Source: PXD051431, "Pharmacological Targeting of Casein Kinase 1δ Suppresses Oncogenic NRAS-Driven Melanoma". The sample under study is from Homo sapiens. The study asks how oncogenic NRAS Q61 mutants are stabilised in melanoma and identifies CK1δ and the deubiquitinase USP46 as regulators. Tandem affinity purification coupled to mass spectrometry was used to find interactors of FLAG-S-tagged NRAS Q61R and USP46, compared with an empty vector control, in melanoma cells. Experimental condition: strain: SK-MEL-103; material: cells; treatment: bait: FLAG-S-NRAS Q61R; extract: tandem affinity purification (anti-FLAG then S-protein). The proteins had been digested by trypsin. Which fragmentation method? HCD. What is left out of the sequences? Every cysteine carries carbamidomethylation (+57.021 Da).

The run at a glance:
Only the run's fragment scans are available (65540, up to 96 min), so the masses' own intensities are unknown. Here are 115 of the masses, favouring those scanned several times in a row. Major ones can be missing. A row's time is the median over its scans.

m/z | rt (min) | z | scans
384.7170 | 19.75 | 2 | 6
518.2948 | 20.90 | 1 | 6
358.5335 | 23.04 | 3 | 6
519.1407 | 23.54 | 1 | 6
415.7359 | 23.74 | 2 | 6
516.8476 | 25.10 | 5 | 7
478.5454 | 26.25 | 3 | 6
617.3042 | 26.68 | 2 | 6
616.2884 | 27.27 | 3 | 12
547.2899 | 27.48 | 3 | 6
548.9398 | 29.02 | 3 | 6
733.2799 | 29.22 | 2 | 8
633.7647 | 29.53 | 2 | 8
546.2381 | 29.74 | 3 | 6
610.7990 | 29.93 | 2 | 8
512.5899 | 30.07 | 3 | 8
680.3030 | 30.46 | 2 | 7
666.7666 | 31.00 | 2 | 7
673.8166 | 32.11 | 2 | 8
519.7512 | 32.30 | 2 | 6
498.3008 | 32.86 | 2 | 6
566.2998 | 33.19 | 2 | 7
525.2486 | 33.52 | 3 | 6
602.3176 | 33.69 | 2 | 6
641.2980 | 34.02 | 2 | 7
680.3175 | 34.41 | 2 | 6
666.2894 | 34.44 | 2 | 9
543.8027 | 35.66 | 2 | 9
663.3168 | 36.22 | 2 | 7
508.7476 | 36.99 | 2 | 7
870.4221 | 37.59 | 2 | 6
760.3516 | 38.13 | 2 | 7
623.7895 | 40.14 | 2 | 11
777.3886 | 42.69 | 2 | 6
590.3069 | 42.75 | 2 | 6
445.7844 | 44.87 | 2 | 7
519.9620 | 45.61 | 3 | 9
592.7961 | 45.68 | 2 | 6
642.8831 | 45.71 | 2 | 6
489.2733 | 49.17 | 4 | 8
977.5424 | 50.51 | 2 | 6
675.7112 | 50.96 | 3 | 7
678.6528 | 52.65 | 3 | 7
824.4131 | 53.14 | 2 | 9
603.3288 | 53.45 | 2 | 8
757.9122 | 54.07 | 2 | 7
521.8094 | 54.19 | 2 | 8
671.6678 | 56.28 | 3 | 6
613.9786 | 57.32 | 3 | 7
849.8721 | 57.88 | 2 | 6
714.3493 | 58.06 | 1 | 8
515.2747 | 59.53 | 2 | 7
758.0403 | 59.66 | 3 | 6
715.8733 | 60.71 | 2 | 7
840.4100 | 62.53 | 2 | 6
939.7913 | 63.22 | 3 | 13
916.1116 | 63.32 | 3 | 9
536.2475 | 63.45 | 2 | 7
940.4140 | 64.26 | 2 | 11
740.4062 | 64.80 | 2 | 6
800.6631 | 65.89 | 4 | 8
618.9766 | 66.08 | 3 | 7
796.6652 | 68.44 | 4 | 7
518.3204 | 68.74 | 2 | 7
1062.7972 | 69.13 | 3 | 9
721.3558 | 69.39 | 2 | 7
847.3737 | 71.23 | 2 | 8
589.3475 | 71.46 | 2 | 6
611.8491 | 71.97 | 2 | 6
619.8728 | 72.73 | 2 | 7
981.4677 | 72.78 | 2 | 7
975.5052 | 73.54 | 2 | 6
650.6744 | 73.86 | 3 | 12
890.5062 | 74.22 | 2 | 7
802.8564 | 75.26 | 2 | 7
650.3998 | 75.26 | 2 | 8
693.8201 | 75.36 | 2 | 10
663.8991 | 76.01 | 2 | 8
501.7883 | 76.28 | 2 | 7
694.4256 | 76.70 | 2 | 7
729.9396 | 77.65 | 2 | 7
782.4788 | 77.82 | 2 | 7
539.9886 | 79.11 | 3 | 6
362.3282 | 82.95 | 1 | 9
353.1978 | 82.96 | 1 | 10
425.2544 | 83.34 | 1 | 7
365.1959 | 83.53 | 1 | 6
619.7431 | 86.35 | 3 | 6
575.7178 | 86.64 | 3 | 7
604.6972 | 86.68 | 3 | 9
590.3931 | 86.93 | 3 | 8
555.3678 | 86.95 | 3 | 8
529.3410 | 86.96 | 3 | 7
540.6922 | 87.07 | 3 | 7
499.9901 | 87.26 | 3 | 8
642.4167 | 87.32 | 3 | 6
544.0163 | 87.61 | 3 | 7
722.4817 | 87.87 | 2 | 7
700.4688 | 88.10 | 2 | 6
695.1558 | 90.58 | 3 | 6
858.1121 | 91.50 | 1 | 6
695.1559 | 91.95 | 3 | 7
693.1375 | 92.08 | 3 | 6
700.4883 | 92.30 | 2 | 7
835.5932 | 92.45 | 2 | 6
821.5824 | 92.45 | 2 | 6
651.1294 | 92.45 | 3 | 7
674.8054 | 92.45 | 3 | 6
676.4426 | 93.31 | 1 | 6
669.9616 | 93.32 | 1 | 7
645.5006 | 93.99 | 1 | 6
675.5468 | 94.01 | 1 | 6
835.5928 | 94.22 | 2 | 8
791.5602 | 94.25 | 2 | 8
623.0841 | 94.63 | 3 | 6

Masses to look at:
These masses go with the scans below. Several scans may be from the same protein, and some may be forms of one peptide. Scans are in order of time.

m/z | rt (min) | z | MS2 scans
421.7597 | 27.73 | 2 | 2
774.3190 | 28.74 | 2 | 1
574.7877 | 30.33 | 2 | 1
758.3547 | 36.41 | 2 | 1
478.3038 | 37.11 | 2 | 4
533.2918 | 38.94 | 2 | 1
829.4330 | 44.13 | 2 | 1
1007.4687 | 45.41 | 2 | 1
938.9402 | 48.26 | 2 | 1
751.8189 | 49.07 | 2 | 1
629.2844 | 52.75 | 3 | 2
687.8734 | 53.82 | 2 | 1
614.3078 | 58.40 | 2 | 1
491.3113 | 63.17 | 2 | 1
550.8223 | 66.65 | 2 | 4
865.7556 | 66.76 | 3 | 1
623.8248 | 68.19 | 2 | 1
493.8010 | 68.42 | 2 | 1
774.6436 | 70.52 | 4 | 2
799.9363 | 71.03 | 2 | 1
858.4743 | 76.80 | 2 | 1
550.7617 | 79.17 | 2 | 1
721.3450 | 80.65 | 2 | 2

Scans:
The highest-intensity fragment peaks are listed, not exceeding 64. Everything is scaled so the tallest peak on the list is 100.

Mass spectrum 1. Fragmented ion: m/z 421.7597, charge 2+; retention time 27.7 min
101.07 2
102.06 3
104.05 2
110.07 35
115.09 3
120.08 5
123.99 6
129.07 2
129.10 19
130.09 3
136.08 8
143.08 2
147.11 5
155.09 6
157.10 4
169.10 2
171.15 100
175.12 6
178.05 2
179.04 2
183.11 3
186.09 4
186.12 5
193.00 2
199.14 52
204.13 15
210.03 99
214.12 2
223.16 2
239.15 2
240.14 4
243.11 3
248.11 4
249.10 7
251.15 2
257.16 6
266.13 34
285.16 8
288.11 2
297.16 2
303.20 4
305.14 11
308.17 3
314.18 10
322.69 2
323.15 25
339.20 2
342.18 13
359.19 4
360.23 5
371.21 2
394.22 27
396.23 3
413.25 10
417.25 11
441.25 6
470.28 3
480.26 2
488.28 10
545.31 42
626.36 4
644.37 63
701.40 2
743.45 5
Assignment: VVVGAGGVGK (firm)
Fragment annotation: {"int(GA-CO)": 101.07, "int(GA)": 129.07, "y(1)-H2O+": 129.10, "y(1)-NH3+": 130.09, "y(1)+": 147.11, "int(VG)": 157.10, "a(2)+": 171.15, "int(GAG)": 186.09, "y(2)-H2O+": 186.12, "b(2)+": 199.14, "y(2)+": 204.13, "int(GGV)": 214.12, "int(GAGG)": 243.11, "int(VGAG)": 285.16, "y(3)+": 303.20, "y(8)++": 322.69, "y(4)+": 360.23, "y(5)+": 417.25, "y(6)+": 488.28, "y(7)+": 545.31, "y(8)+": 644.37, "y(9)+": 743.45}

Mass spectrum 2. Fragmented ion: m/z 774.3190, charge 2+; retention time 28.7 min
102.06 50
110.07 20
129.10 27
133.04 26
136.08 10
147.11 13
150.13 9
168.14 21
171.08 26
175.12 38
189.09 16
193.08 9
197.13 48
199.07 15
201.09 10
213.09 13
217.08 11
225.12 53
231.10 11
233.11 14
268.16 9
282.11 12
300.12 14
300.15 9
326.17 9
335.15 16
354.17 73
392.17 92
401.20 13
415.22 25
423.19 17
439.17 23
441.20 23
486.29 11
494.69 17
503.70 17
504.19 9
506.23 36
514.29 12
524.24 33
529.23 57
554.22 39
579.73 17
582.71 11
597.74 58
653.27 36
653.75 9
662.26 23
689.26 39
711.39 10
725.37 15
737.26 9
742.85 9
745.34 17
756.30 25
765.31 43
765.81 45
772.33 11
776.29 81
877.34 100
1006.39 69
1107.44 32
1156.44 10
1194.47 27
Assignment: [-17.0265]-QIESTETSCHGCR (firm)
Fragment annotation: {"immonium E": 102.06, "immonium H": 110.07, "immonium C(cam)": 133.04, "int(ST-H2O)": 171.08, "y(1)+": 175.12, "int(ST)": 189.09, "a(2)+": 197.13, "int(ES-H2O)": 199.07, "int(TE-H2O)": 213.09, "int(ES)": 217.08, "b(2)+": 225.12, "int(TE)": 231.10, "a(3)+": 326.17, "y(2)+": 335.15, "b(3)+": 354.17, "y(3)+": 392.17, "b(4)-H2O+": 423.19, "y(7)++": 439.17, "b(4)+": 441.20, "y(8)-H2O++": 494.69, "y(8)++": 503.70, "b(5)-H2O+": 524.24, "y(4)+": 529.23, "y(9)++": 554.22, "y(10)++": 597.74, "y(11)-NH3++": 653.75, "y(11)++": 662.26, "y(5)+": 689.26, "precursor-H2O++": 765.31, "precursor-NH3++": 765.81, "y(6)+": 776.29, "y(7)+": 877.34, "y(8)+": 1006.39, "y(9)+": 1107.44, "y(10)+": 1194.47}

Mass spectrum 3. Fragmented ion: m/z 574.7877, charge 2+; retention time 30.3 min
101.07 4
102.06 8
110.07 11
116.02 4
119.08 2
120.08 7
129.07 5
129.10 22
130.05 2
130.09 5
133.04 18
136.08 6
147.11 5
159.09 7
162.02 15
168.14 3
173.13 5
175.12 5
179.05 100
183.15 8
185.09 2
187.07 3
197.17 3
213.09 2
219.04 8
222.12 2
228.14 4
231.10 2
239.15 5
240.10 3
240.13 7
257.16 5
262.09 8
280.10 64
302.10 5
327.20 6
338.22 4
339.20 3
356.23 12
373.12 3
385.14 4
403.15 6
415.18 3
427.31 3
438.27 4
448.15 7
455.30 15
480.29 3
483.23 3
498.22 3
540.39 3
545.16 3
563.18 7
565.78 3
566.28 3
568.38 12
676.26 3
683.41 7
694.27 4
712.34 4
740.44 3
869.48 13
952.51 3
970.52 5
Assignment: KQVVIDGETC (firm)
Fragment annotation: {"immonium Q": 101.07, "immonium E": 102.06, "immonium C(cam)": 133.04, "y(1)+": 179.05, "int(GE)": 187.07, "int(ET-H2O)": 213.09, "int(QV)": 228.14, "int(ET)": 231.10, "b(2)-H2O+": 239.15, "b(2)-NH3+": 240.13, "b(2)+": 257.16, "y(2)-H2O+": 262.09, "y(2)+": 280.10, "int(DGE)": 302.10, "int(QVV)": 327.20, "b(3)-H2O+": 338.22, "b(3)-NH3+": 339.20, "b(3)+": 356.23, "int(DGET)": 403.15, "int(IDGE)": 415.18, "a(4)+": 427.31, "b(4)-NH3+": 438.27, "y(4)-H2O+": 448.15, "b(4)+": 455.30, "a(5)+": 540.39, "y(5)-H2O+": 563.18, "precursor-H2O++": 565.78, "precursor-H2O++ 13C": 566.28, "b(5)+": 568.38, "y(6)-H2O+": 676.26, "b(6)+": 683.41, "y(6)+": 694.27, "b(7)+": 740.44, "b(8)+": 869.48, "b(9)-H2O+": 952.51, "b(9)+": 970.52}

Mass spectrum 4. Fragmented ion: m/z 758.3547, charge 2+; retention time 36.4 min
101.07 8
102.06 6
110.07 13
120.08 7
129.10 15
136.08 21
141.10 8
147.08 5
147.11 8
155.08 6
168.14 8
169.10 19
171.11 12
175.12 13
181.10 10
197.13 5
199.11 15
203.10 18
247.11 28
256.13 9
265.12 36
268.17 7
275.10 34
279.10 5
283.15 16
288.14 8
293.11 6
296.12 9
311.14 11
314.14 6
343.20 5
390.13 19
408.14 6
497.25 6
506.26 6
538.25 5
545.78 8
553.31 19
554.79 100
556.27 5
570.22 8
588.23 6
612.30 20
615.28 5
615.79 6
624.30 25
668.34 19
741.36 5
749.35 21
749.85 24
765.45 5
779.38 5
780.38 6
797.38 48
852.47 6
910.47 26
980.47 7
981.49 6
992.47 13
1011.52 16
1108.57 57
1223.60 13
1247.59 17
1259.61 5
Assignment: EYDPTIEDSYRK (firm)
Fragment annotation: {"a(1)+": 102.06, "y(1)-H2O+": 129.10, "immonium Y": 136.08, "y(1)+": 147.11, "int(PT-CO)": 171.11, "int(PT-H2O)": 181.10, "int(PT)": 199.11, "a(2)+": 265.12, "b(2)-H2O+": 275.10, "int(YD)": 279.10, "b(2)+": 293.11, "int(DPT-H2O)": 296.12, "int(DPT)": 314.14, "b(3)-H2O+": 390.13, "b(3)+": 408.14, "y(8)-H2O++": 497.25, "y(8)++": 506.26, "y(9)-H2O++": 545.78, "y(4)+": 553.31, "y(9)++": 554.79, "int(PTIED)": 556.27, "b(5)-H2O+": 588.23, "y(10)++": 612.30, "y(5)+": 668.34, "precursor-H2O++": 749.35, "precursor-H2O++ 13C": 749.85, "y(6)-H2O+": 779.38, "y(6)+": 797.38, "y(7)+": 910.47, "y(8)+": 1011.52, "y(9)+": 1108.57, "y(10)+": 1223.60}

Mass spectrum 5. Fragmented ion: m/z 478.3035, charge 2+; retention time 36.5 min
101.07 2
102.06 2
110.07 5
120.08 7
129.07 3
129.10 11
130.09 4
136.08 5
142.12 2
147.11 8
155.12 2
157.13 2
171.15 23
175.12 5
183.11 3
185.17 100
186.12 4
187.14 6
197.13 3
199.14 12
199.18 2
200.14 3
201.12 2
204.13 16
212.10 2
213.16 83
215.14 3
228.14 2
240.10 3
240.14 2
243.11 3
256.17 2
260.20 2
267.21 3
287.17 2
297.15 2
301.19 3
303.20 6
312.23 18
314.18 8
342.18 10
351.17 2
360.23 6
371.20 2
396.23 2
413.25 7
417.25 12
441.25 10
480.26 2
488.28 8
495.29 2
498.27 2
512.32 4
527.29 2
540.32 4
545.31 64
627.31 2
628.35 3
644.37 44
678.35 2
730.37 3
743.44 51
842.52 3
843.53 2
Relative to scan 1, the neutral mass is about 113.09 Da heavier. Shared peaks include that scan's y(2)+, y(3)+, y(4)+, y(5)+, y(6)+, y(7)+, y(8)+ and y(9)+. Shifted by that mass: scan 1's b(2)+ to 312.23 (b(3)+ here).
Assignment: LVVVGAGGVGK (firm)
Fragment annotation: {"int(GA-CO)": 101.07, "int(GA)": 129.07, "y(1)-H2O+": 129.10, "y(1)-NH3+": 130.09, "y(1)+": 147.11, "int(VV-CO)": 171.15, "a(2)+": 185.17, "y(2)-H2O+": 186.12, "int(VV)": 199.14, "y(2)+": 204.13, "b(2)+": 213.16, "int(VGA)": 228.14, "int(GAGG)": 243.11, "int(VVG)": 256.17, "y(3)+": 303.20, "b(3)+": 312.23, "y(4)+": 360.23, "y(5)+": 417.25, "y(6)+": 488.28, "y(7)+": 545.31, "y(8)+": 644.37, "y(9)+": 743.44, "y(10)+": 842.52}

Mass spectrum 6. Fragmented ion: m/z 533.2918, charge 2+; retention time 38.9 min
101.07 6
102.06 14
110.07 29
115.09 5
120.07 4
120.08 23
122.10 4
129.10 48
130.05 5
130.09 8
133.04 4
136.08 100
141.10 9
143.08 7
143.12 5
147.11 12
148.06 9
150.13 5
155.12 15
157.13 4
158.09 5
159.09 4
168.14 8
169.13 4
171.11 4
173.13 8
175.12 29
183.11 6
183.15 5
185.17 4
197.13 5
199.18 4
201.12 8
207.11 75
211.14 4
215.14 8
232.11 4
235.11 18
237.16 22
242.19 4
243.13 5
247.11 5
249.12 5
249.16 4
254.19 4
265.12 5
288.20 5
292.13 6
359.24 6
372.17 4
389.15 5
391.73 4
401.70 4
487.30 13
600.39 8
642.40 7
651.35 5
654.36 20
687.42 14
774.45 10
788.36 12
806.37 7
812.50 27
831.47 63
Assignment: AYGSSIQALR (firm)
Fragment annotation: {"immonium Q": 101.07, "immonium Y": 136.08, "y(1)-NH3+": 158.09, "int(SI-CO)": 173.13, "y(1)+": 175.12, "int(SI-H2O)": 183.11, "int(SI)": 201.12, "a(2)+": 207.11, "b(2)+": 235.11, "y(2)+": 288.20, "b(3)+": 292.13, "y(3)+": 359.24, "y(4)+": 487.30, "y(5)+": 600.39, "y(6)+": 687.42, "y(7)+": 774.45, "y(8)+": 831.47}

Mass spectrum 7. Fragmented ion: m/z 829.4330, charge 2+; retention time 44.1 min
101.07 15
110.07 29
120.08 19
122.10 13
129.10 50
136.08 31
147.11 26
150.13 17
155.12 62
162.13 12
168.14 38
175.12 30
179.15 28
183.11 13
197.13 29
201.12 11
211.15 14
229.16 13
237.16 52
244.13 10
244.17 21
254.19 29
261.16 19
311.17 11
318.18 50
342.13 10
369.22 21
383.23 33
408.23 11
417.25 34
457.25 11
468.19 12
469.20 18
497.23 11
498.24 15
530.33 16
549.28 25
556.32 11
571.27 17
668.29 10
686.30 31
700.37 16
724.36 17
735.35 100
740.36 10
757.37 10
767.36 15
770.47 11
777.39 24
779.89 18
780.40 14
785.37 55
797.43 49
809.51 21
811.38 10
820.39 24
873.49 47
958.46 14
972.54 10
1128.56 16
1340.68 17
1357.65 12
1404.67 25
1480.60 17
Assignment: [+26.0157]-VKDSDDVPM[+15.9949]VLVGNK (good)
Fragment annotation: {"y(1)-H2O+": 129.10, "y(1)+": 147.11, "b(2)-NH3+": 237.16, "y(2)-NH3+": 244.13, "b(2)+": 254.19, "y(2)+": 261.16, "y(3)+": 318.18, "b(3)+": 369.22, "y(4)+": 417.25, "int(PM[+15.9949]VL)": 457.25, "y(5)+": 530.33, "int(PM[+15.9949]VLV)": 556.32, "b(5)+": 571.27, "b(6)-H2O+": 668.29, "b(6)+": 686.30, "b(7)-H2O+": 767.36, "b(7)+": 785.37, "precursor-CH4SO++": 797.43, "y(8)+": 873.49, "b(12)+": 1340.68, "y(13)+": 1404.67}

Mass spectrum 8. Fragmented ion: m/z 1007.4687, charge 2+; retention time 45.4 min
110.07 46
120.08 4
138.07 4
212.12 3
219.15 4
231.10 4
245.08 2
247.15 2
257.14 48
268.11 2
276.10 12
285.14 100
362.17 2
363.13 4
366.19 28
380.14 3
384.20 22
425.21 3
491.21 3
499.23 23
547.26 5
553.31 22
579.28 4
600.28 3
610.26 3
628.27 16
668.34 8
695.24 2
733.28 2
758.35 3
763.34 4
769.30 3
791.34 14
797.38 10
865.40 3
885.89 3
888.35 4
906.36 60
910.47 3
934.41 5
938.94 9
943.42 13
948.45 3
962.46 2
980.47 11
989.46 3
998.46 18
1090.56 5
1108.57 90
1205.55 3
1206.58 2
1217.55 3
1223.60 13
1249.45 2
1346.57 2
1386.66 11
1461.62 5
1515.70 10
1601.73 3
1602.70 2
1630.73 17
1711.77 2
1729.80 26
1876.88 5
Against scan 4, this peptide measures about 498.23 Da heavier. Recurring here: that scan's y(4)+, y(5)+, y(6)+, y(7)+, y(9)+ and y(10)+. Shifted by that mass: scan 4's b(2)+ to 791.34 (b(6)+ here), b(3)+ to 906.36 (b(7)+ here).
Assignment: HFVDEYDPTIEDSYRK (firm)
Fragment annotation: {"immonium H": 110.07, "immonium F": 120.08, "int(FV-CO)": 219.15, "int(DE)": 245.08, "int(FV)": 247.15, "a(2)+": 257.14, "b(2)+": 285.14, "int(FVD)": 362.17, "b(3)-H2O+": 366.19, "b(3)+": 384.20, "int(FVDE)": 491.21, "b(4)+": 499.23, "y(4)+": 553.31, "b(10)-H2O++": 600.28, "b(5)-H2O+": 610.26, "b(5)+": 628.27, "y(5)+": 668.34, "y(12)++": 758.35, "a(6)+": 763.34, "b(6)+": 791.34, "y(6)+": 797.38, "y(14)++": 865.40, "b(7)-H2O+": 888.35, "b(7)+": 906.36, "y(7)+": 910.47, "b(15)++": 934.41, "y(15)++": 938.94, "precursor-H2O++": 998.46, "y(9)-H2O+": 1090.56, "y(9)+": 1108.57, "b(10)+": 1217.55, "y(10)+": 1223.60, "y(11)+": 1386.66, "b(12)+": 1461.62, "y(12)+": 1515.70, "y(13)+": 1630.73, "y(14)-H2O+": 1711.77, "y(14)+": 1729.80, "y(15)+": 1876.88}

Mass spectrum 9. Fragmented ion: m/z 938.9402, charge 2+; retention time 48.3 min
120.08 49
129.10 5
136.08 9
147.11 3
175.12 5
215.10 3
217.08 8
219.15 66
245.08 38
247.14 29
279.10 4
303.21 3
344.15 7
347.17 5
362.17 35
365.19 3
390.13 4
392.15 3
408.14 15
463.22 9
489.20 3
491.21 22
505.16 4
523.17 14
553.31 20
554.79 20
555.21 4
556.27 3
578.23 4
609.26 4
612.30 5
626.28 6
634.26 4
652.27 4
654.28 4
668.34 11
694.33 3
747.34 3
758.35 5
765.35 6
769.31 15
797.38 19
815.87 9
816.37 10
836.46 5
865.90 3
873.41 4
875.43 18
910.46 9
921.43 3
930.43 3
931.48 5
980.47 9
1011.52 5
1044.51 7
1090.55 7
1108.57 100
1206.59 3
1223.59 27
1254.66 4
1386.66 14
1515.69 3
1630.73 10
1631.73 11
Compared with scan 8, this peptide measures about 137.06 Da lighter. The peaks in common include that scan's y(6)+, y(7)+, y(9)+, y(10)+, y(11)+, y(12)+, y(12)++ and y(13)+. Shifted by that mass: that scan's b(3)+ to 247.14 (b(2)+ here), b(4)+ to 362.17 (b(3)+ here), b(5)+ to 491.21 (b(4)+ here), b(6)+ to 654.28 (b(5)+ here), b(7)+ to 769.31 (b(6)+ here).
Assignment: FVDEYDPTIEDSYRK (firm)
Fragment annotation: {"immonium F": 120.08, "y(1)-H2O+": 129.10, "immonium Y": 136.08, "y(1)+": 147.11, "int(VD)": 215.10, "int(DE-CO)": 217.08, "a(2)+": 219.15, "int(DE)": 245.08, "b(2)+": 247.14, "int(YD)": 279.10, "y(2)+": 303.21, "int(VDE)": 344.15, "b(3)+": 362.17, "int(DEY-H2O)": 390.13, "int(DEY)": 408.14, "a(4)+": 463.22, "b(4)+": 491.21, "int(DEYD)": 523.17, "y(4)+": 553.31, "y(9)++": 554.79, "y(10)++": 612.30, "b(5)+": 654.28, "y(5)+": 668.34, "y(12)++": 758.35, "b(6)+": 769.31, "y(6)+": 797.38, "y(13)++": 815.87, "y(13)++ 13C": 816.37, "y(7)+": 910.46, "precursor-NH3++": 930.43, "y(8)+": 1011.52, "y(9)-H2O+": 1090.55, "y(9)+": 1108.57, "y(10)+": 1223.59, "y(11)+": 1386.66, "y(12)+": 1515.69, "y(13)+": 1630.73, "y(13)+ 13C": 1631.73}

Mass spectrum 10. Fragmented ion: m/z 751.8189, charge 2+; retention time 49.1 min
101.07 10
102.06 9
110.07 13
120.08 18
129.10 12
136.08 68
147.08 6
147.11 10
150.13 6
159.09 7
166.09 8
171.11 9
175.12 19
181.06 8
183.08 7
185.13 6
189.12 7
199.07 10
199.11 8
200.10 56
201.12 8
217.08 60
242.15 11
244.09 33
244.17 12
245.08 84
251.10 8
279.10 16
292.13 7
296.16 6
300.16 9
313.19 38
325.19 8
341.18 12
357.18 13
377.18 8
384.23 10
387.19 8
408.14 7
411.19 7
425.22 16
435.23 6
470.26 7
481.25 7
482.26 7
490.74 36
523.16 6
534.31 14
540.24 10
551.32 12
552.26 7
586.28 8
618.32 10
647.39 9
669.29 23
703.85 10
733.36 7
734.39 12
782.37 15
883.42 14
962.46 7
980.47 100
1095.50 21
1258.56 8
Assignment: DEYDPTIEDSYR (firm)
Fragment annotation: {"immonium E": 102.06, "immonium Y": 136.08, "int(PT-CO)": 171.11, "y(1)+": 175.12, "int(PT)": 199.11, "a(2)+": 217.08, "b(2)+": 245.08, "int(SY)": 251.10, "int(YD)": 279.10, "b(3)+": 408.14, "y(3)+": 425.22, "y(8)++": 490.74, "b(4)+": 523.16, "y(4)+": 540.24, "y(5)+": 669.29, "y(6)+": 782.37, "y(7)+": 883.42, "y(8)-H2O+": 962.46, "y(8)+": 980.47, "y(9)+": 1095.50, "y(10)+": 1258.56}

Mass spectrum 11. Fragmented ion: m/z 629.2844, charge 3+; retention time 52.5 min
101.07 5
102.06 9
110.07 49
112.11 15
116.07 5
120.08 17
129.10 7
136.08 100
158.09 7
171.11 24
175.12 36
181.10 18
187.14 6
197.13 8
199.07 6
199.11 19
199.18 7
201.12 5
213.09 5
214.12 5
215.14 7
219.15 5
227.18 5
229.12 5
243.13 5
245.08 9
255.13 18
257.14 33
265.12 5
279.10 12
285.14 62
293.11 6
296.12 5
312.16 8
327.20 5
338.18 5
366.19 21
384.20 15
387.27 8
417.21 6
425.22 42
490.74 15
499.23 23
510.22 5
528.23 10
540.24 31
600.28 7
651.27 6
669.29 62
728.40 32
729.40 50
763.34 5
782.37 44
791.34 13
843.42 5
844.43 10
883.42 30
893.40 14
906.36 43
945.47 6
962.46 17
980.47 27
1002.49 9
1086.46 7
Relative to scan 8, the neutral mass is about 128.09 Da lighter. Shared peaks include scan 8's b(2)+, b(3)+, b(4)+, b(6)+ and b(7)+. Moved by the same mass: scan 8's y(4)+ to 425.22 (y(3)+ here), y(5)+ to 540.24 (y(4)+ here), y(6)+ to 669.29 (y(5)+ here), y(7)+ to 782.37 (y(6)+ here), y(9)+ to 980.47 (y(8)+ here).
Assignment: HFVDEYDPTIEDSYR (firm)
Fragment annotation: {"immonium E": 102.06, "immonium H": 110.07, "immonium F": 120.08, "immonium Y": 136.08, "y(1)-NH3+": 158.09, "int(PT-CO)": 171.11, "y(1)+": 175.12, "int(PT-H2O)": 181.10, "int(TI-CO)": 187.14, "int(TI-H2O)": 197.13, "int(PT)": 199.11, "int(DP)": 213.09, "int(TI)": 215.14, "int(IE)": 243.13, "int(DE)": 245.08, "a(2)+": 257.14, "int(EY-CO)": 265.12, "int(YD)": 279.10, "b(2)+": 285.14, "int(EY)": 293.11, "y(2)+": 338.18, "b(3)-H2O+": 366.19, "b(3)+": 384.20, "y(3)+": 425.22, "y(8)++": 490.74, "b(4)+": 499.23, "y(4)+": 540.24, "y(5)-H2O+": 651.27, "y(5)+": 669.29, "a(6)+": 763.34, "y(6)+": 782.37, "b(6)+": 791.34, "y(7)+": 883.42, "b(7)+": 906.36, "y(8)-H2O+": 962.46, "y(8)+": 980.47, "b(9)-H2O+": 1086.46}

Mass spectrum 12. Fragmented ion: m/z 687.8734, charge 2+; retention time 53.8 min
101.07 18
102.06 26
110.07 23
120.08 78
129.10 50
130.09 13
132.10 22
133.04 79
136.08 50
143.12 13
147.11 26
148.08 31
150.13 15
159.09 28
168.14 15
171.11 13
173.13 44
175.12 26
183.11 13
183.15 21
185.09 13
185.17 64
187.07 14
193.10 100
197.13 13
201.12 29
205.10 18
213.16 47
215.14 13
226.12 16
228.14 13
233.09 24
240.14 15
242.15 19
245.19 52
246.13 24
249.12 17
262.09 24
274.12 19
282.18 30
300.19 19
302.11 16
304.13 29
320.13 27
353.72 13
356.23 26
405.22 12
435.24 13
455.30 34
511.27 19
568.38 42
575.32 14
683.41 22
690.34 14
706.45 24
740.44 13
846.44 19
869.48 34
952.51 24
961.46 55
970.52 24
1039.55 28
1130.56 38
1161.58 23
Relative to scan 3, this peptide measures about 226.17 Da heavier. The peaks in common include scan 3's b(3)+, b(4)+, b(5)+, b(6)+, b(7)+, b(8)+ and b(9)+. Shifted by that mass: that scan's y(1)+ to 405.22 (y(3)+ here).
Assignment: KQVVIDGETCLL (firm)
Fragment annotation: {"immonium Q": 101.07, "immonium E": 102.06, "y(1)+": 132.10, "immonium C(cam)": 133.04, "b(2)-NH3+": 240.14, "y(2)+": 245.19, "b(3)+": 356.23, "y(3)+": 405.22, "b(8)++": 435.24, "b(4)+": 455.30, "b(5)+": 568.38, "b(6)+": 683.41, "b(7)+": 740.44, "b(8)+": 869.48, "b(9)-H2O+": 952.51, "b(9)+": 970.52, "b(10)+": 1130.56}

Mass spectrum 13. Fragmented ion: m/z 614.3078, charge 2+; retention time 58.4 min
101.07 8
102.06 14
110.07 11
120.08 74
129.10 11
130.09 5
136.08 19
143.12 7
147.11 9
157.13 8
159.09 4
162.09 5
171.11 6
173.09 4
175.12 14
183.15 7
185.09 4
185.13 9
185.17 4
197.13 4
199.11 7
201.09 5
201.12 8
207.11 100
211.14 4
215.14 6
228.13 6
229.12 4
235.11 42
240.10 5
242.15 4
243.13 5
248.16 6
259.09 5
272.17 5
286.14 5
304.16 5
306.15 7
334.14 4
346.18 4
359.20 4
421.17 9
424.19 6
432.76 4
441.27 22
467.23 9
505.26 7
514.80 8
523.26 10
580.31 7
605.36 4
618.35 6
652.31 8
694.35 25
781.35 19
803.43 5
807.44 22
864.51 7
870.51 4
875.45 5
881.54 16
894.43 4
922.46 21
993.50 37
Assignment: SFADINLYRE (firm)
Fragment annotation: {"immonium E": 102.06, "immonium F": 120.08, "immonium Y": 136.08, "int(DI-CO)": 201.12, "a(2)+": 207.11, "int(IN)": 228.13, "int(DI)": 229.12, "b(2)+": 235.11, "y(2)+": 304.16, "b(3)+": 306.15, "int(FAD)": 334.14, "b(4)+": 421.17, "y(3)+": 467.23, "y(4)+": 580.31, "y(5)+": 694.35, "y(6)+": 807.44, "y(7)+": 922.46, "y(8)+": 993.50}

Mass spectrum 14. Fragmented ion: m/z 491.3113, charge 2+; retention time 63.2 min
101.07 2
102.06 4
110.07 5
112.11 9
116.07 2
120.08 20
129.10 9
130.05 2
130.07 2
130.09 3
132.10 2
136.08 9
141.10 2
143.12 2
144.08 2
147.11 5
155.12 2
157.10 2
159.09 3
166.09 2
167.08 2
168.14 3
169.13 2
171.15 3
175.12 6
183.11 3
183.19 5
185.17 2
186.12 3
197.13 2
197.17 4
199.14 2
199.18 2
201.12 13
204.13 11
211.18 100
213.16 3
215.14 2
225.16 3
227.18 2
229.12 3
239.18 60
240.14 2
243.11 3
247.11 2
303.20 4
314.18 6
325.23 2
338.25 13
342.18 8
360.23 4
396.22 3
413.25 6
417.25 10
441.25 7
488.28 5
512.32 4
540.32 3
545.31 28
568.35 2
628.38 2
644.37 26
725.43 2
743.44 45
Compared with scan 5, this peptide measures about 26.02 Da heavier. Shared peaks include that scan's y(2)+, y(3)+, y(4)+, y(5)+, y(6)+, y(7)+, y(8)+ and y(9)+. Shifted by that mass: that scan's b(2)+ to 239.18, b(3)+ to 338.25.
Assignment: [+26.0157]-LVVVGAGGVGK (fair)
Fragment annotation: {"a(1)+": 112.11, "y(1)-H2O+": 129.10, "y(1)-NH3+": 130.09, "y(1)+": 147.11, "int(VG)": 157.10, "int(VV-CO)": 171.15, "y(2)-H2O+": 186.12, "int(VV)": 199.14, "y(2)+": 204.13, "a(2)+": 211.18, "b(2)+": 239.18, "int(GAGG)": 243.11, "y(3)+": 303.20, "b(3)+": 338.25, "y(4)+": 360.23, "y(5)+": 417.25, "y(6)+": 488.28, "y(7)+": 545.31, "y(8)+": 644.37, "y(9)+": 743.44}

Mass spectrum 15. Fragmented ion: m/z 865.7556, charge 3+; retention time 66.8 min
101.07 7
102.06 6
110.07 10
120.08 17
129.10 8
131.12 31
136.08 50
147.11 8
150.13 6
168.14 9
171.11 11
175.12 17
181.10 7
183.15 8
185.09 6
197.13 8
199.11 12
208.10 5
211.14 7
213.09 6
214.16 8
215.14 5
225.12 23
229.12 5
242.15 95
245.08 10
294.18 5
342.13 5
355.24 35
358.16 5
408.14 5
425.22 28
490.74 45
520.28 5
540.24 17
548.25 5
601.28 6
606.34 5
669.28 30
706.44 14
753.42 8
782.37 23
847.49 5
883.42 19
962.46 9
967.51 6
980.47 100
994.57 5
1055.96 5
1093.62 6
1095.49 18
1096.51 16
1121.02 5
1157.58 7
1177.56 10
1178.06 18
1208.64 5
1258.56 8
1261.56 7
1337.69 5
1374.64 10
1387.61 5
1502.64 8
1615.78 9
Compared with scan 11, the neutral mass is about 709.41 Da heavier. Recurring here: that scan's y(1)+, y(3)+, y(4)+, y(5)+, y(6)+, y(7)+, y(8)+ and y(8)++. Shifted by that mass: scan 11's b(3)+ to 1093.62 (b(9)+ here), b(4)+ to 1208.64 (b(10)+ here), b(7)+ to 1615.78 (b(13)+ here).
Assignment: IQLIQNHFVDEYDPTIEDSYR (firm)
Fragment annotation: {"immonium Q": 101.07, "immonium E": 102.06, "immonium H": 110.07, "immonium F": 120.08, "immonium Y": 136.08, "int(PT-CO)": 171.11, "y(1)+": 175.12, "int(PT-H2O)": 181.10, "int(DP-CO)": 185.09, "int(TI-H2O)": 197.13, "int(PT)": 199.11, "int(DP)": 213.09, "a(2)+": 214.16, "int(TI)": 215.14, "b(2)-NH3+": 225.12, "b(2)+": 242.15, "int(DE)": 245.08, "b(3)+": 355.24, "int(IED)": 358.16, "int(DEY)": 408.14, "y(3)+": 425.22, "y(8)++": 490.74, "y(4)+": 540.24, "y(9)++": 548.25, "y(5)+": 669.28, "y(6)+": 782.37, "b(7)+": 847.49, "y(7)+": 883.42, "y(8)-H2O+": 962.46, "y(8)+": 980.47, "y(17)-NH3++": 1055.96, "b(9)+": 1093.62, "y(9)+": 1095.49, "y(18)++": 1121.02, "y(19)++": 1177.56, "y(19)++ 13C": 1178.06, "b(10)+": 1208.64, "y(10)+": 1258.56, "b(11)+": 1337.69, "y(11)+": 1387.61, "y(12)+": 1502.64, "b(13)+": 1615.78}

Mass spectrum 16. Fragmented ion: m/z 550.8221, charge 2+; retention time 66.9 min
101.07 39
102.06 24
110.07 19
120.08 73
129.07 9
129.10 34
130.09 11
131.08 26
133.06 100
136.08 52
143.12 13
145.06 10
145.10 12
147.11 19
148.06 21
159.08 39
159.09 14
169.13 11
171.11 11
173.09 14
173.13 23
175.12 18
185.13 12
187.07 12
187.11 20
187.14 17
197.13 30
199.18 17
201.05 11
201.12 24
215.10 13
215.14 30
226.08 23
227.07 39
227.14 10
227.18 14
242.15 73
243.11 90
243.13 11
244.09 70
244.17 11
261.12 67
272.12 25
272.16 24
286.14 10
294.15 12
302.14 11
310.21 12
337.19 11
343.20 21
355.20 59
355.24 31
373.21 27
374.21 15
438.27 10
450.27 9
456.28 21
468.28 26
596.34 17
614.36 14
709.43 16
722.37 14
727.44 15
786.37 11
Assignment: SALTIQLIQN (firm)
Fragment annotation: {"immonium Q": 101.07, "a(2)+": 131.08, "y(1)+": 133.06, "b(2)+": 159.08, "y(2)-H2O+": 243.11, "y(2)-NH3+": 244.09, "a(3)+": 244.17, "y(2)+": 261.12, "b(3)+": 272.16, "int(TIQ)": 343.20, "b(4)-H2O+": 355.20, "int(IQL)": 355.24, "b(4)+": 373.21, "y(3)+": 374.21, "int(LTIQ)": 456.28, "b(5)-H2O+": 468.28, "b(6)-H2O+": 596.34, "b(6)+": 614.36, "b(7)-H2O+": 709.43, "b(7)+": 727.44}

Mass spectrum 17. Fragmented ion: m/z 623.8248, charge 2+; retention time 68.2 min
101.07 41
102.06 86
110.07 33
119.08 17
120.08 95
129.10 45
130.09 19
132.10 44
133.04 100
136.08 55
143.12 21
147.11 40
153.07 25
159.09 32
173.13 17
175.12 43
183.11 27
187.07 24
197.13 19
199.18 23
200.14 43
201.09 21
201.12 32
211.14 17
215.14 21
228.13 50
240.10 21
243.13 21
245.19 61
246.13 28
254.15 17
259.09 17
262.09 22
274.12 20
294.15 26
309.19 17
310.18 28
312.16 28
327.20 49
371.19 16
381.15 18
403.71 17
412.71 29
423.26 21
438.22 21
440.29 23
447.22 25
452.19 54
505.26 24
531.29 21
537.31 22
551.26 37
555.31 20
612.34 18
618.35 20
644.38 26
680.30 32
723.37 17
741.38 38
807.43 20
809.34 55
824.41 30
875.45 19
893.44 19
Relative to scan 12, this peptide measures about 128.10 Da lighter. Recurring here: that scan's y(1)+ and y(2)+. Shifted by that mass: scan 12's b(3)+ to 228.13 (b(2)+ here), b(4)+ to 327.20 (b(3)+ here), b(5)+ to 440.29 (b(4)+ here), b(6)+ to 555.31 (b(5)+ here), b(7)+ to 612.34 (b(6)+ here).
Assignment: QVVIDGETCLL (firm)
Fragment annotation: {"a(1)+": 101.07, "immonium E": 102.06, "y(1)+": 132.10, "immonium C(cam)": 133.04, "a(2)+": 200.14, "b(2)+": 228.13, "y(2)+": 245.19, "b(3)-H2O+": 309.19, "b(3)-NH3+": 310.18, "b(3)+": 327.20, "b(4)-NH3+": 423.26, "b(4)+": 440.29, "b(5)-H2O+": 537.31, "b(5)+": 555.31, "b(6)+": 612.34, "b(7)-H2O+": 723.37, "b(7)+": 741.38, "b(8)-H2O+": 824.41}

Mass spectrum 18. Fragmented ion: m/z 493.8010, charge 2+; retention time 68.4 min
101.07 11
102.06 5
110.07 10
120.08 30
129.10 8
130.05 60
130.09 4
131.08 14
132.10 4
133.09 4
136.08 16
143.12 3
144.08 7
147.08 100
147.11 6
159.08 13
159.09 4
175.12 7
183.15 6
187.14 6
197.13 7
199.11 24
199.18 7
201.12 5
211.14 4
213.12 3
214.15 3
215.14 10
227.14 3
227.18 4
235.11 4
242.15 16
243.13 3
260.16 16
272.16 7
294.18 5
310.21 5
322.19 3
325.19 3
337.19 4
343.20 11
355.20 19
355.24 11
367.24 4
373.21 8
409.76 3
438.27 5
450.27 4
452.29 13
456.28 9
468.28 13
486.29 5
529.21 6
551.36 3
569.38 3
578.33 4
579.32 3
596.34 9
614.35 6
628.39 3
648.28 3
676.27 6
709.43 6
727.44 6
Relative to scan 16, this peptide measures about 114.04 Da lighter. Shared peaks include that scan's b(2)+, b(3)+, b(4)+, b(6)+ and b(7)+. Moved by the same mass: that scan's y(2)+ to 147.08 (y(1)+ here), y(3)+ to 260.16 (y(2)+ here).
Assignment: SALTIQLIQ (firm)
Fragment annotation: {"immonium Q": 101.07, "y(1)-NH3+": 130.05, "a(2)+": 131.08, "y(1)+": 147.08, "b(2)+": 159.08, "int(LT-CO)": 187.14, "int(LT-H2O)": 197.13, "int(LI-CO)": 199.18, "int(LT)": 215.14, "int(LI)": 227.18, "y(2)-H2O+": 242.15, "y(2)-NH3+": 243.13, "y(2)+": 260.16, "b(3)+": 272.16, "int(TIQ-H2O)": 325.19, "int(TIQ)": 343.20, "b(4)-H2O+": 355.20, "y(3)-H2O+": 355.24, "b(4)+": 373.21, "int(LTIQ)": 456.28, "b(5)-H2O+": 468.28, "b(5)+": 486.29, "b(6)-H2O+": 596.34, "b(6)+": 614.35, "b(7)-H2O+": 709.43, "b(7)+": 727.44}

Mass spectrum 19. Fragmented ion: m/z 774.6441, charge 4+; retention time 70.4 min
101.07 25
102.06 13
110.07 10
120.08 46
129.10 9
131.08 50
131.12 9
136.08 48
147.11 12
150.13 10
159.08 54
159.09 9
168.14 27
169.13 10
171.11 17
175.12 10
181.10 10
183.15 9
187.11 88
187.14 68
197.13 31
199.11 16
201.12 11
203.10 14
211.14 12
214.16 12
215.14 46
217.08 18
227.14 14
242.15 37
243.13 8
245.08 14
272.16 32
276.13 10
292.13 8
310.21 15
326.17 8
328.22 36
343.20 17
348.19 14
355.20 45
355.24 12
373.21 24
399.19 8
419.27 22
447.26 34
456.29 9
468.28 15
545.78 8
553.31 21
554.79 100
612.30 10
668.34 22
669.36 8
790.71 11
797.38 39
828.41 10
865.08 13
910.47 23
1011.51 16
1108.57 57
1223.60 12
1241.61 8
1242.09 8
Against scan 8, the neutral mass is about 1081.62 Da heavier. Shared peaks include scan 8's y(4)+, y(5)+, y(6)+, y(7)+, y(9)+ and y(10)+.
Assignment: SALTIQLIQNHFVDEYDPTIEDSYRK (good)
Fragment annotation: {"immonium Q": 101.07, "immonium E": 102.06, "immonium H": 110.07, "immonium F": 120.08, "y(1)-H2O+": 129.10, "a(2)+": 131.08, "immonium Y": 136.08, "y(1)+": 147.11, "b(2)+": 159.08, "int(PT-CO)": 171.11, "int(PT-H2O)": 181.10, "int(LT-CO)": 187.14, "int(LT-H2O)": 197.13, "int(PT)": 199.11, "int(IQ-CO)": 214.16, "int(LT)": 215.14, "int(DE-CO)": 217.08, "int(IQ)": 242.15, "int(IE)": 243.13, "int(DE)": 245.08, "b(3)+": 272.16, "int(LTI-H2O)": 310.21, "int(LTI)": 328.22, "int(TIQ)": 343.20, "b(4)-H2O+": 355.20, "int(IQL)": 355.24, "b(4)+": 373.21, "b(5)-H2O+": 468.28, "y(9)-H2O++": 545.78, "y(4)+": 553.31, "y(9)++": 554.79, "y(10)++": 612.30, "y(5)+": 668.34, "y(6)+": 797.38, "y(7)+": 910.47, "y(8)+": 1011.51, "y(9)+": 1108.57, "y(10)+": 1223.60, "y(20)++": 1241.61}

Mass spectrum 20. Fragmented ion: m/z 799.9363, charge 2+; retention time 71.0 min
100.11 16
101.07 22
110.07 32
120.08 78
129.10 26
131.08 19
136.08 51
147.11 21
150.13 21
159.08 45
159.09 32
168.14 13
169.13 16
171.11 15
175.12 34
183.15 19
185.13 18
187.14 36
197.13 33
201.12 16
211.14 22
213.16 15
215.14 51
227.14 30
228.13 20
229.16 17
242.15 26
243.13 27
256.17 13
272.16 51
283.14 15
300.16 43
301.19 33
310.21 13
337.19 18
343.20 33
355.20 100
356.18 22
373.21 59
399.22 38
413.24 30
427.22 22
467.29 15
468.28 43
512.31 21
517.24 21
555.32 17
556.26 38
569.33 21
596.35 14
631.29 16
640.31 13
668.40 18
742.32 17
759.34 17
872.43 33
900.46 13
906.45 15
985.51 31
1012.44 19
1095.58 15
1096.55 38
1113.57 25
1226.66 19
Against scan 16, the neutral mass is about 498.23 Da heavier. The peaks in common include scan 16's b(2)+, b(3)+ and b(4)+. Shifted by that mass: scan 16's y(1)+ to 631.29 (y(5)+ here), y(2)+ to 759.34 (y(6)+ here), y(3)+ to 872.43 (y(7)+ here).
Assignment: SALTIQLIQNHFVD (firm)
Fragment annotation: {"immonium Q": 101.07, "immonium H": 110.07, "immonium F": 120.08, "a(2)+": 131.08, "b(2)+": 159.08, "b(3)+": 272.16, "int(TIQ)": 343.20, "b(4)-H2O+": 355.20, "b(4)+": 373.21, "b(5)-H2O+": 468.28, "y(4)+": 517.24, "b(6)-H2O+": 596.35, "y(5)+": 631.29, "y(6)-NH3+": 742.32, "y(6)+": 759.34, "y(7)+": 872.43, "y(8)+": 985.51, "y(9)-NH3+": 1096.55, "y(9)+": 1113.57, "y(10)+": 1226.66}

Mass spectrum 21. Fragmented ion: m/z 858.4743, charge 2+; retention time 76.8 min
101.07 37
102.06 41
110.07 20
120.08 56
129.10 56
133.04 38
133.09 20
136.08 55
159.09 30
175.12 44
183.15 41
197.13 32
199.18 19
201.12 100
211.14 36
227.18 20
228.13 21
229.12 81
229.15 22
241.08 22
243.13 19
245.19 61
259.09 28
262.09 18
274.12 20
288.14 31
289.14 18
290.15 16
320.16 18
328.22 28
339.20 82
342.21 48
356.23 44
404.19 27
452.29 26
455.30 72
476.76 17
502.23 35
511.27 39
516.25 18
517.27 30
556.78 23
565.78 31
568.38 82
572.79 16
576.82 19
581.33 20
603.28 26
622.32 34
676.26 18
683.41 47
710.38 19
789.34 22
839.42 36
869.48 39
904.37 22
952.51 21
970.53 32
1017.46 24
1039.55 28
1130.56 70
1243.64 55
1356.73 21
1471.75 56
Relative to scan 12, the neutral mass is about 341.20 Da heavier. The peaks in common include that scan's b(3)+, b(4)+, b(5)+, b(6)+, b(8)+, b(9)+, b(10)+ and y(2)+.
Assignment: KQVVIDGETCLLDIL (firm)
Fragment annotation: {"immonium Q": 101.07, "immonium E": 102.06, "immonium C(cam)": 133.04, "y(2)-H2O+": 227.18, "y(2)+": 245.19, "b(3)-NH3+": 339.20, "y(3)-H2O+": 342.21, "b(3)+": 356.23, "b(4)+": 455.30, "b(9)-H2O++": 476.76, "int(CLLD)": 502.23, "b(10)-H2O++": 556.78, "b(10)++": 565.78, "b(5)+": 568.38, "b(11)++": 622.32, "b(6)+": 683.41, "b(8)+": 869.48, "b(9)-H2O+": 952.51, "b(9)+": 970.53, "b(10)+": 1130.56, "b(11)+": 1243.64, "b(12)+": 1356.73, "b(13)+": 1471.75}

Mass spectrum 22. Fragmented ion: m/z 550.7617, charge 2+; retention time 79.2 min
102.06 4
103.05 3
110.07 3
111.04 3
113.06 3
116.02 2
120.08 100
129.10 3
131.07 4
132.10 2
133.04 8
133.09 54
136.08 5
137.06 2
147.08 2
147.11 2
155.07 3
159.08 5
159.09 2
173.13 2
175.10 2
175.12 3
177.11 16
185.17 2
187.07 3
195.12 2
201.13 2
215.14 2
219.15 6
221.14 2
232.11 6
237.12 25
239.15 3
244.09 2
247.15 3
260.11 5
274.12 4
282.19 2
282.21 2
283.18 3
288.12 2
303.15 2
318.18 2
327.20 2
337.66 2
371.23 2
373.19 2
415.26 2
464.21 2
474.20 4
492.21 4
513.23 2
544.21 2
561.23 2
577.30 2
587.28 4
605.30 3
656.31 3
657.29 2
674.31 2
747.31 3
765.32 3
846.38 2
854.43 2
Assignment: TGEGFLCVFA (firm)
Fragment annotation: {"immonium E": 102.06, "immonium F": 120.08, "immonium C(cam)": 133.04, "b(2)+": 159.08, "int(GE)": 187.07, "int(VF-CO)": 219.15, "int(CV-CO)": 232.11, "y(2)+": 237.12, "int(GEG)": 244.09, "int(VF)": 247.15, "int(CV)": 260.11, "int(LC)": 274.12, "b(3)+": 288.12, "y(3)-H2O+": 318.18, "int(LCV)": 373.19, "a(5)+": 464.21, "b(5)-H2O+": 474.20, "b(5)+": 492.21, "a(6)+": 577.30, "b(6)-H2O+": 587.28, "b(6)+": 605.30, "b(7)-H2O+": 747.31, "b(7)+": 765.32, "b(8)-H2O+": 846.38}

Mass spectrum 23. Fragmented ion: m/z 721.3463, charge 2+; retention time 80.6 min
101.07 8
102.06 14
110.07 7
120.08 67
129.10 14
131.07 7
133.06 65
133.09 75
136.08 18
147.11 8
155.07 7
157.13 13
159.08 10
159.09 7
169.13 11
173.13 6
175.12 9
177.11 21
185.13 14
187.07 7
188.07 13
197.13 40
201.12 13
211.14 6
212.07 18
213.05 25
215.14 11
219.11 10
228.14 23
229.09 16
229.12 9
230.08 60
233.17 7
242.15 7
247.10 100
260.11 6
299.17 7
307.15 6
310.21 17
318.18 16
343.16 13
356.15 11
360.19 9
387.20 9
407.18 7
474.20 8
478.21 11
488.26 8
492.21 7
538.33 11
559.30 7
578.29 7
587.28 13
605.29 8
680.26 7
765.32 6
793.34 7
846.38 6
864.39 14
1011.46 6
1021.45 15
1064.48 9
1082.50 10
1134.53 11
Relative to scan 22, the neutral mass is about 341.17 Da heavier. Recurring here: that scan's b(2)+, b(5)+, b(6)+ and b(7)+. Shifted by that mass: that scan's y(2)+ to 578.29 (y(5)+ here).
Assignment: TGEGFLCVFAINN (firm)
Fragment annotation: {"immonium E": 102.06, "immonium F": 120.08, "y(1)+": 133.06, "int(AI-CO)": 157.13, "b(2)+": 159.08, "int(AI)": 185.13, "int(GE)": 187.07, "int(FA)": 219.11, "int(IN)": 228.14, "y(2)-H2O+": 229.09, "y(2)-NH3+": 230.08, "y(2)+": 247.10, "int(CV)": 260.11, "int(AIN)": 299.17, "int(GFL)": 318.18, "y(3)-NH3+": 343.16, "y(3)+": 360.19, "int(CVF)": 407.18, "b(5)-H2O+": 474.20, "int(GFLC)": 478.21, "b(5)+": 492.21, "y(5)+": 578.29, "b(6)-H2O+": 587.28, "b(6)+": 605.29, "b(7)+": 765.32, "b(8)-H2O+": 846.38, "b(8)+": 864.39, "b(9)+": 1011.46, "b(10)-H2O+": 1064.48, "b(10)+": 1082.50}

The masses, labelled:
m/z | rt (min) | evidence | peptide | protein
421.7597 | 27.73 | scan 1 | VVVGAGGVGK | NRAS (or a close relative)
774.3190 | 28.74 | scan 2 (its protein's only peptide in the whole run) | [-17.0265]-QIESTETSCHGCR | RNF114 (rests on one peptide)
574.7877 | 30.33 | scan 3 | KQVVIDGETC | NRAS (or a close relative)
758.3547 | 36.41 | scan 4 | EYDPTIEDSYRK | NRAS (or a close relative)
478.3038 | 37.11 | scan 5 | LVVVGAGGVGK | NRAS (or a close relative)
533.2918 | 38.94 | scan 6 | AYGSSIQALR | SPTAN1
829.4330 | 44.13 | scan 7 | [+26.0157]-VKDSDDVPM[+15.9949]VLVGNK | NRAS (or a close relative)
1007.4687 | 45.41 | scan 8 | HFVDEYDPTIEDSYRK | NRAS (or a close relative)
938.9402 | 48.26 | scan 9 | FVDEYDPTIEDSYRK | NRAS (or a close relative)
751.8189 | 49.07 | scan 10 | DEYDPTIEDSYR | NRAS (or a close relative)
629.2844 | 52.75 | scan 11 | HFVDEYDPTIEDSYR | NRAS (or a close relative)
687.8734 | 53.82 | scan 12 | KQVVIDGETCLL | NRAS (or a close relative)
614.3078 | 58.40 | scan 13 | SFADINLYRE | NRAS
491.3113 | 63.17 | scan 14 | [+26.0157]-LVVVGAGGVGK (uncertain) | NRAS (or a close relative), if the peptide is right
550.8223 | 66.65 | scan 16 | SALTIQLIQN | NRAS (or a close relative)
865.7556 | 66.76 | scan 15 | IQLIQNHFVDEYDPTIEDSYR | NRAS (or a close relative)
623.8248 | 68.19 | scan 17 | QVVIDGETCLL | NRAS (or a close relative)
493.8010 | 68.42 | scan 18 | SALTIQLIQ | NRAS (or a close relative)
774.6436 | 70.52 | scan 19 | SALTIQLIQNHFVDEYDPTIEDSYRK | NRAS (or a close relative)
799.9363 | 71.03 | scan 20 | SALTIQLIQNHFVD | NRAS (or a close relative)
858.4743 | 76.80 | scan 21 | KQVVIDGETCLLDIL | NRAS (or a close relative)
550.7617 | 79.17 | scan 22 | TGEGFLCVFA | NRAS (or a close relative)
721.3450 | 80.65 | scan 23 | TGEGFLCVFAINN | NRAS (or a close relative)

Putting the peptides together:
- Scans 1, 3, 4, 5, 7, 8, 9, 10, 11, 12, 13, 15, 16, 17, 18, 19, 20, 21, 22 and 23: 20 peptides of GTPase NRas (NRAS, P01111). These scans cover residues 6-56, 74-86, 89-98 and 103-117 of its 189 residues. 19 of the peptides could also come from a close relative. Scan 14 may belong here too.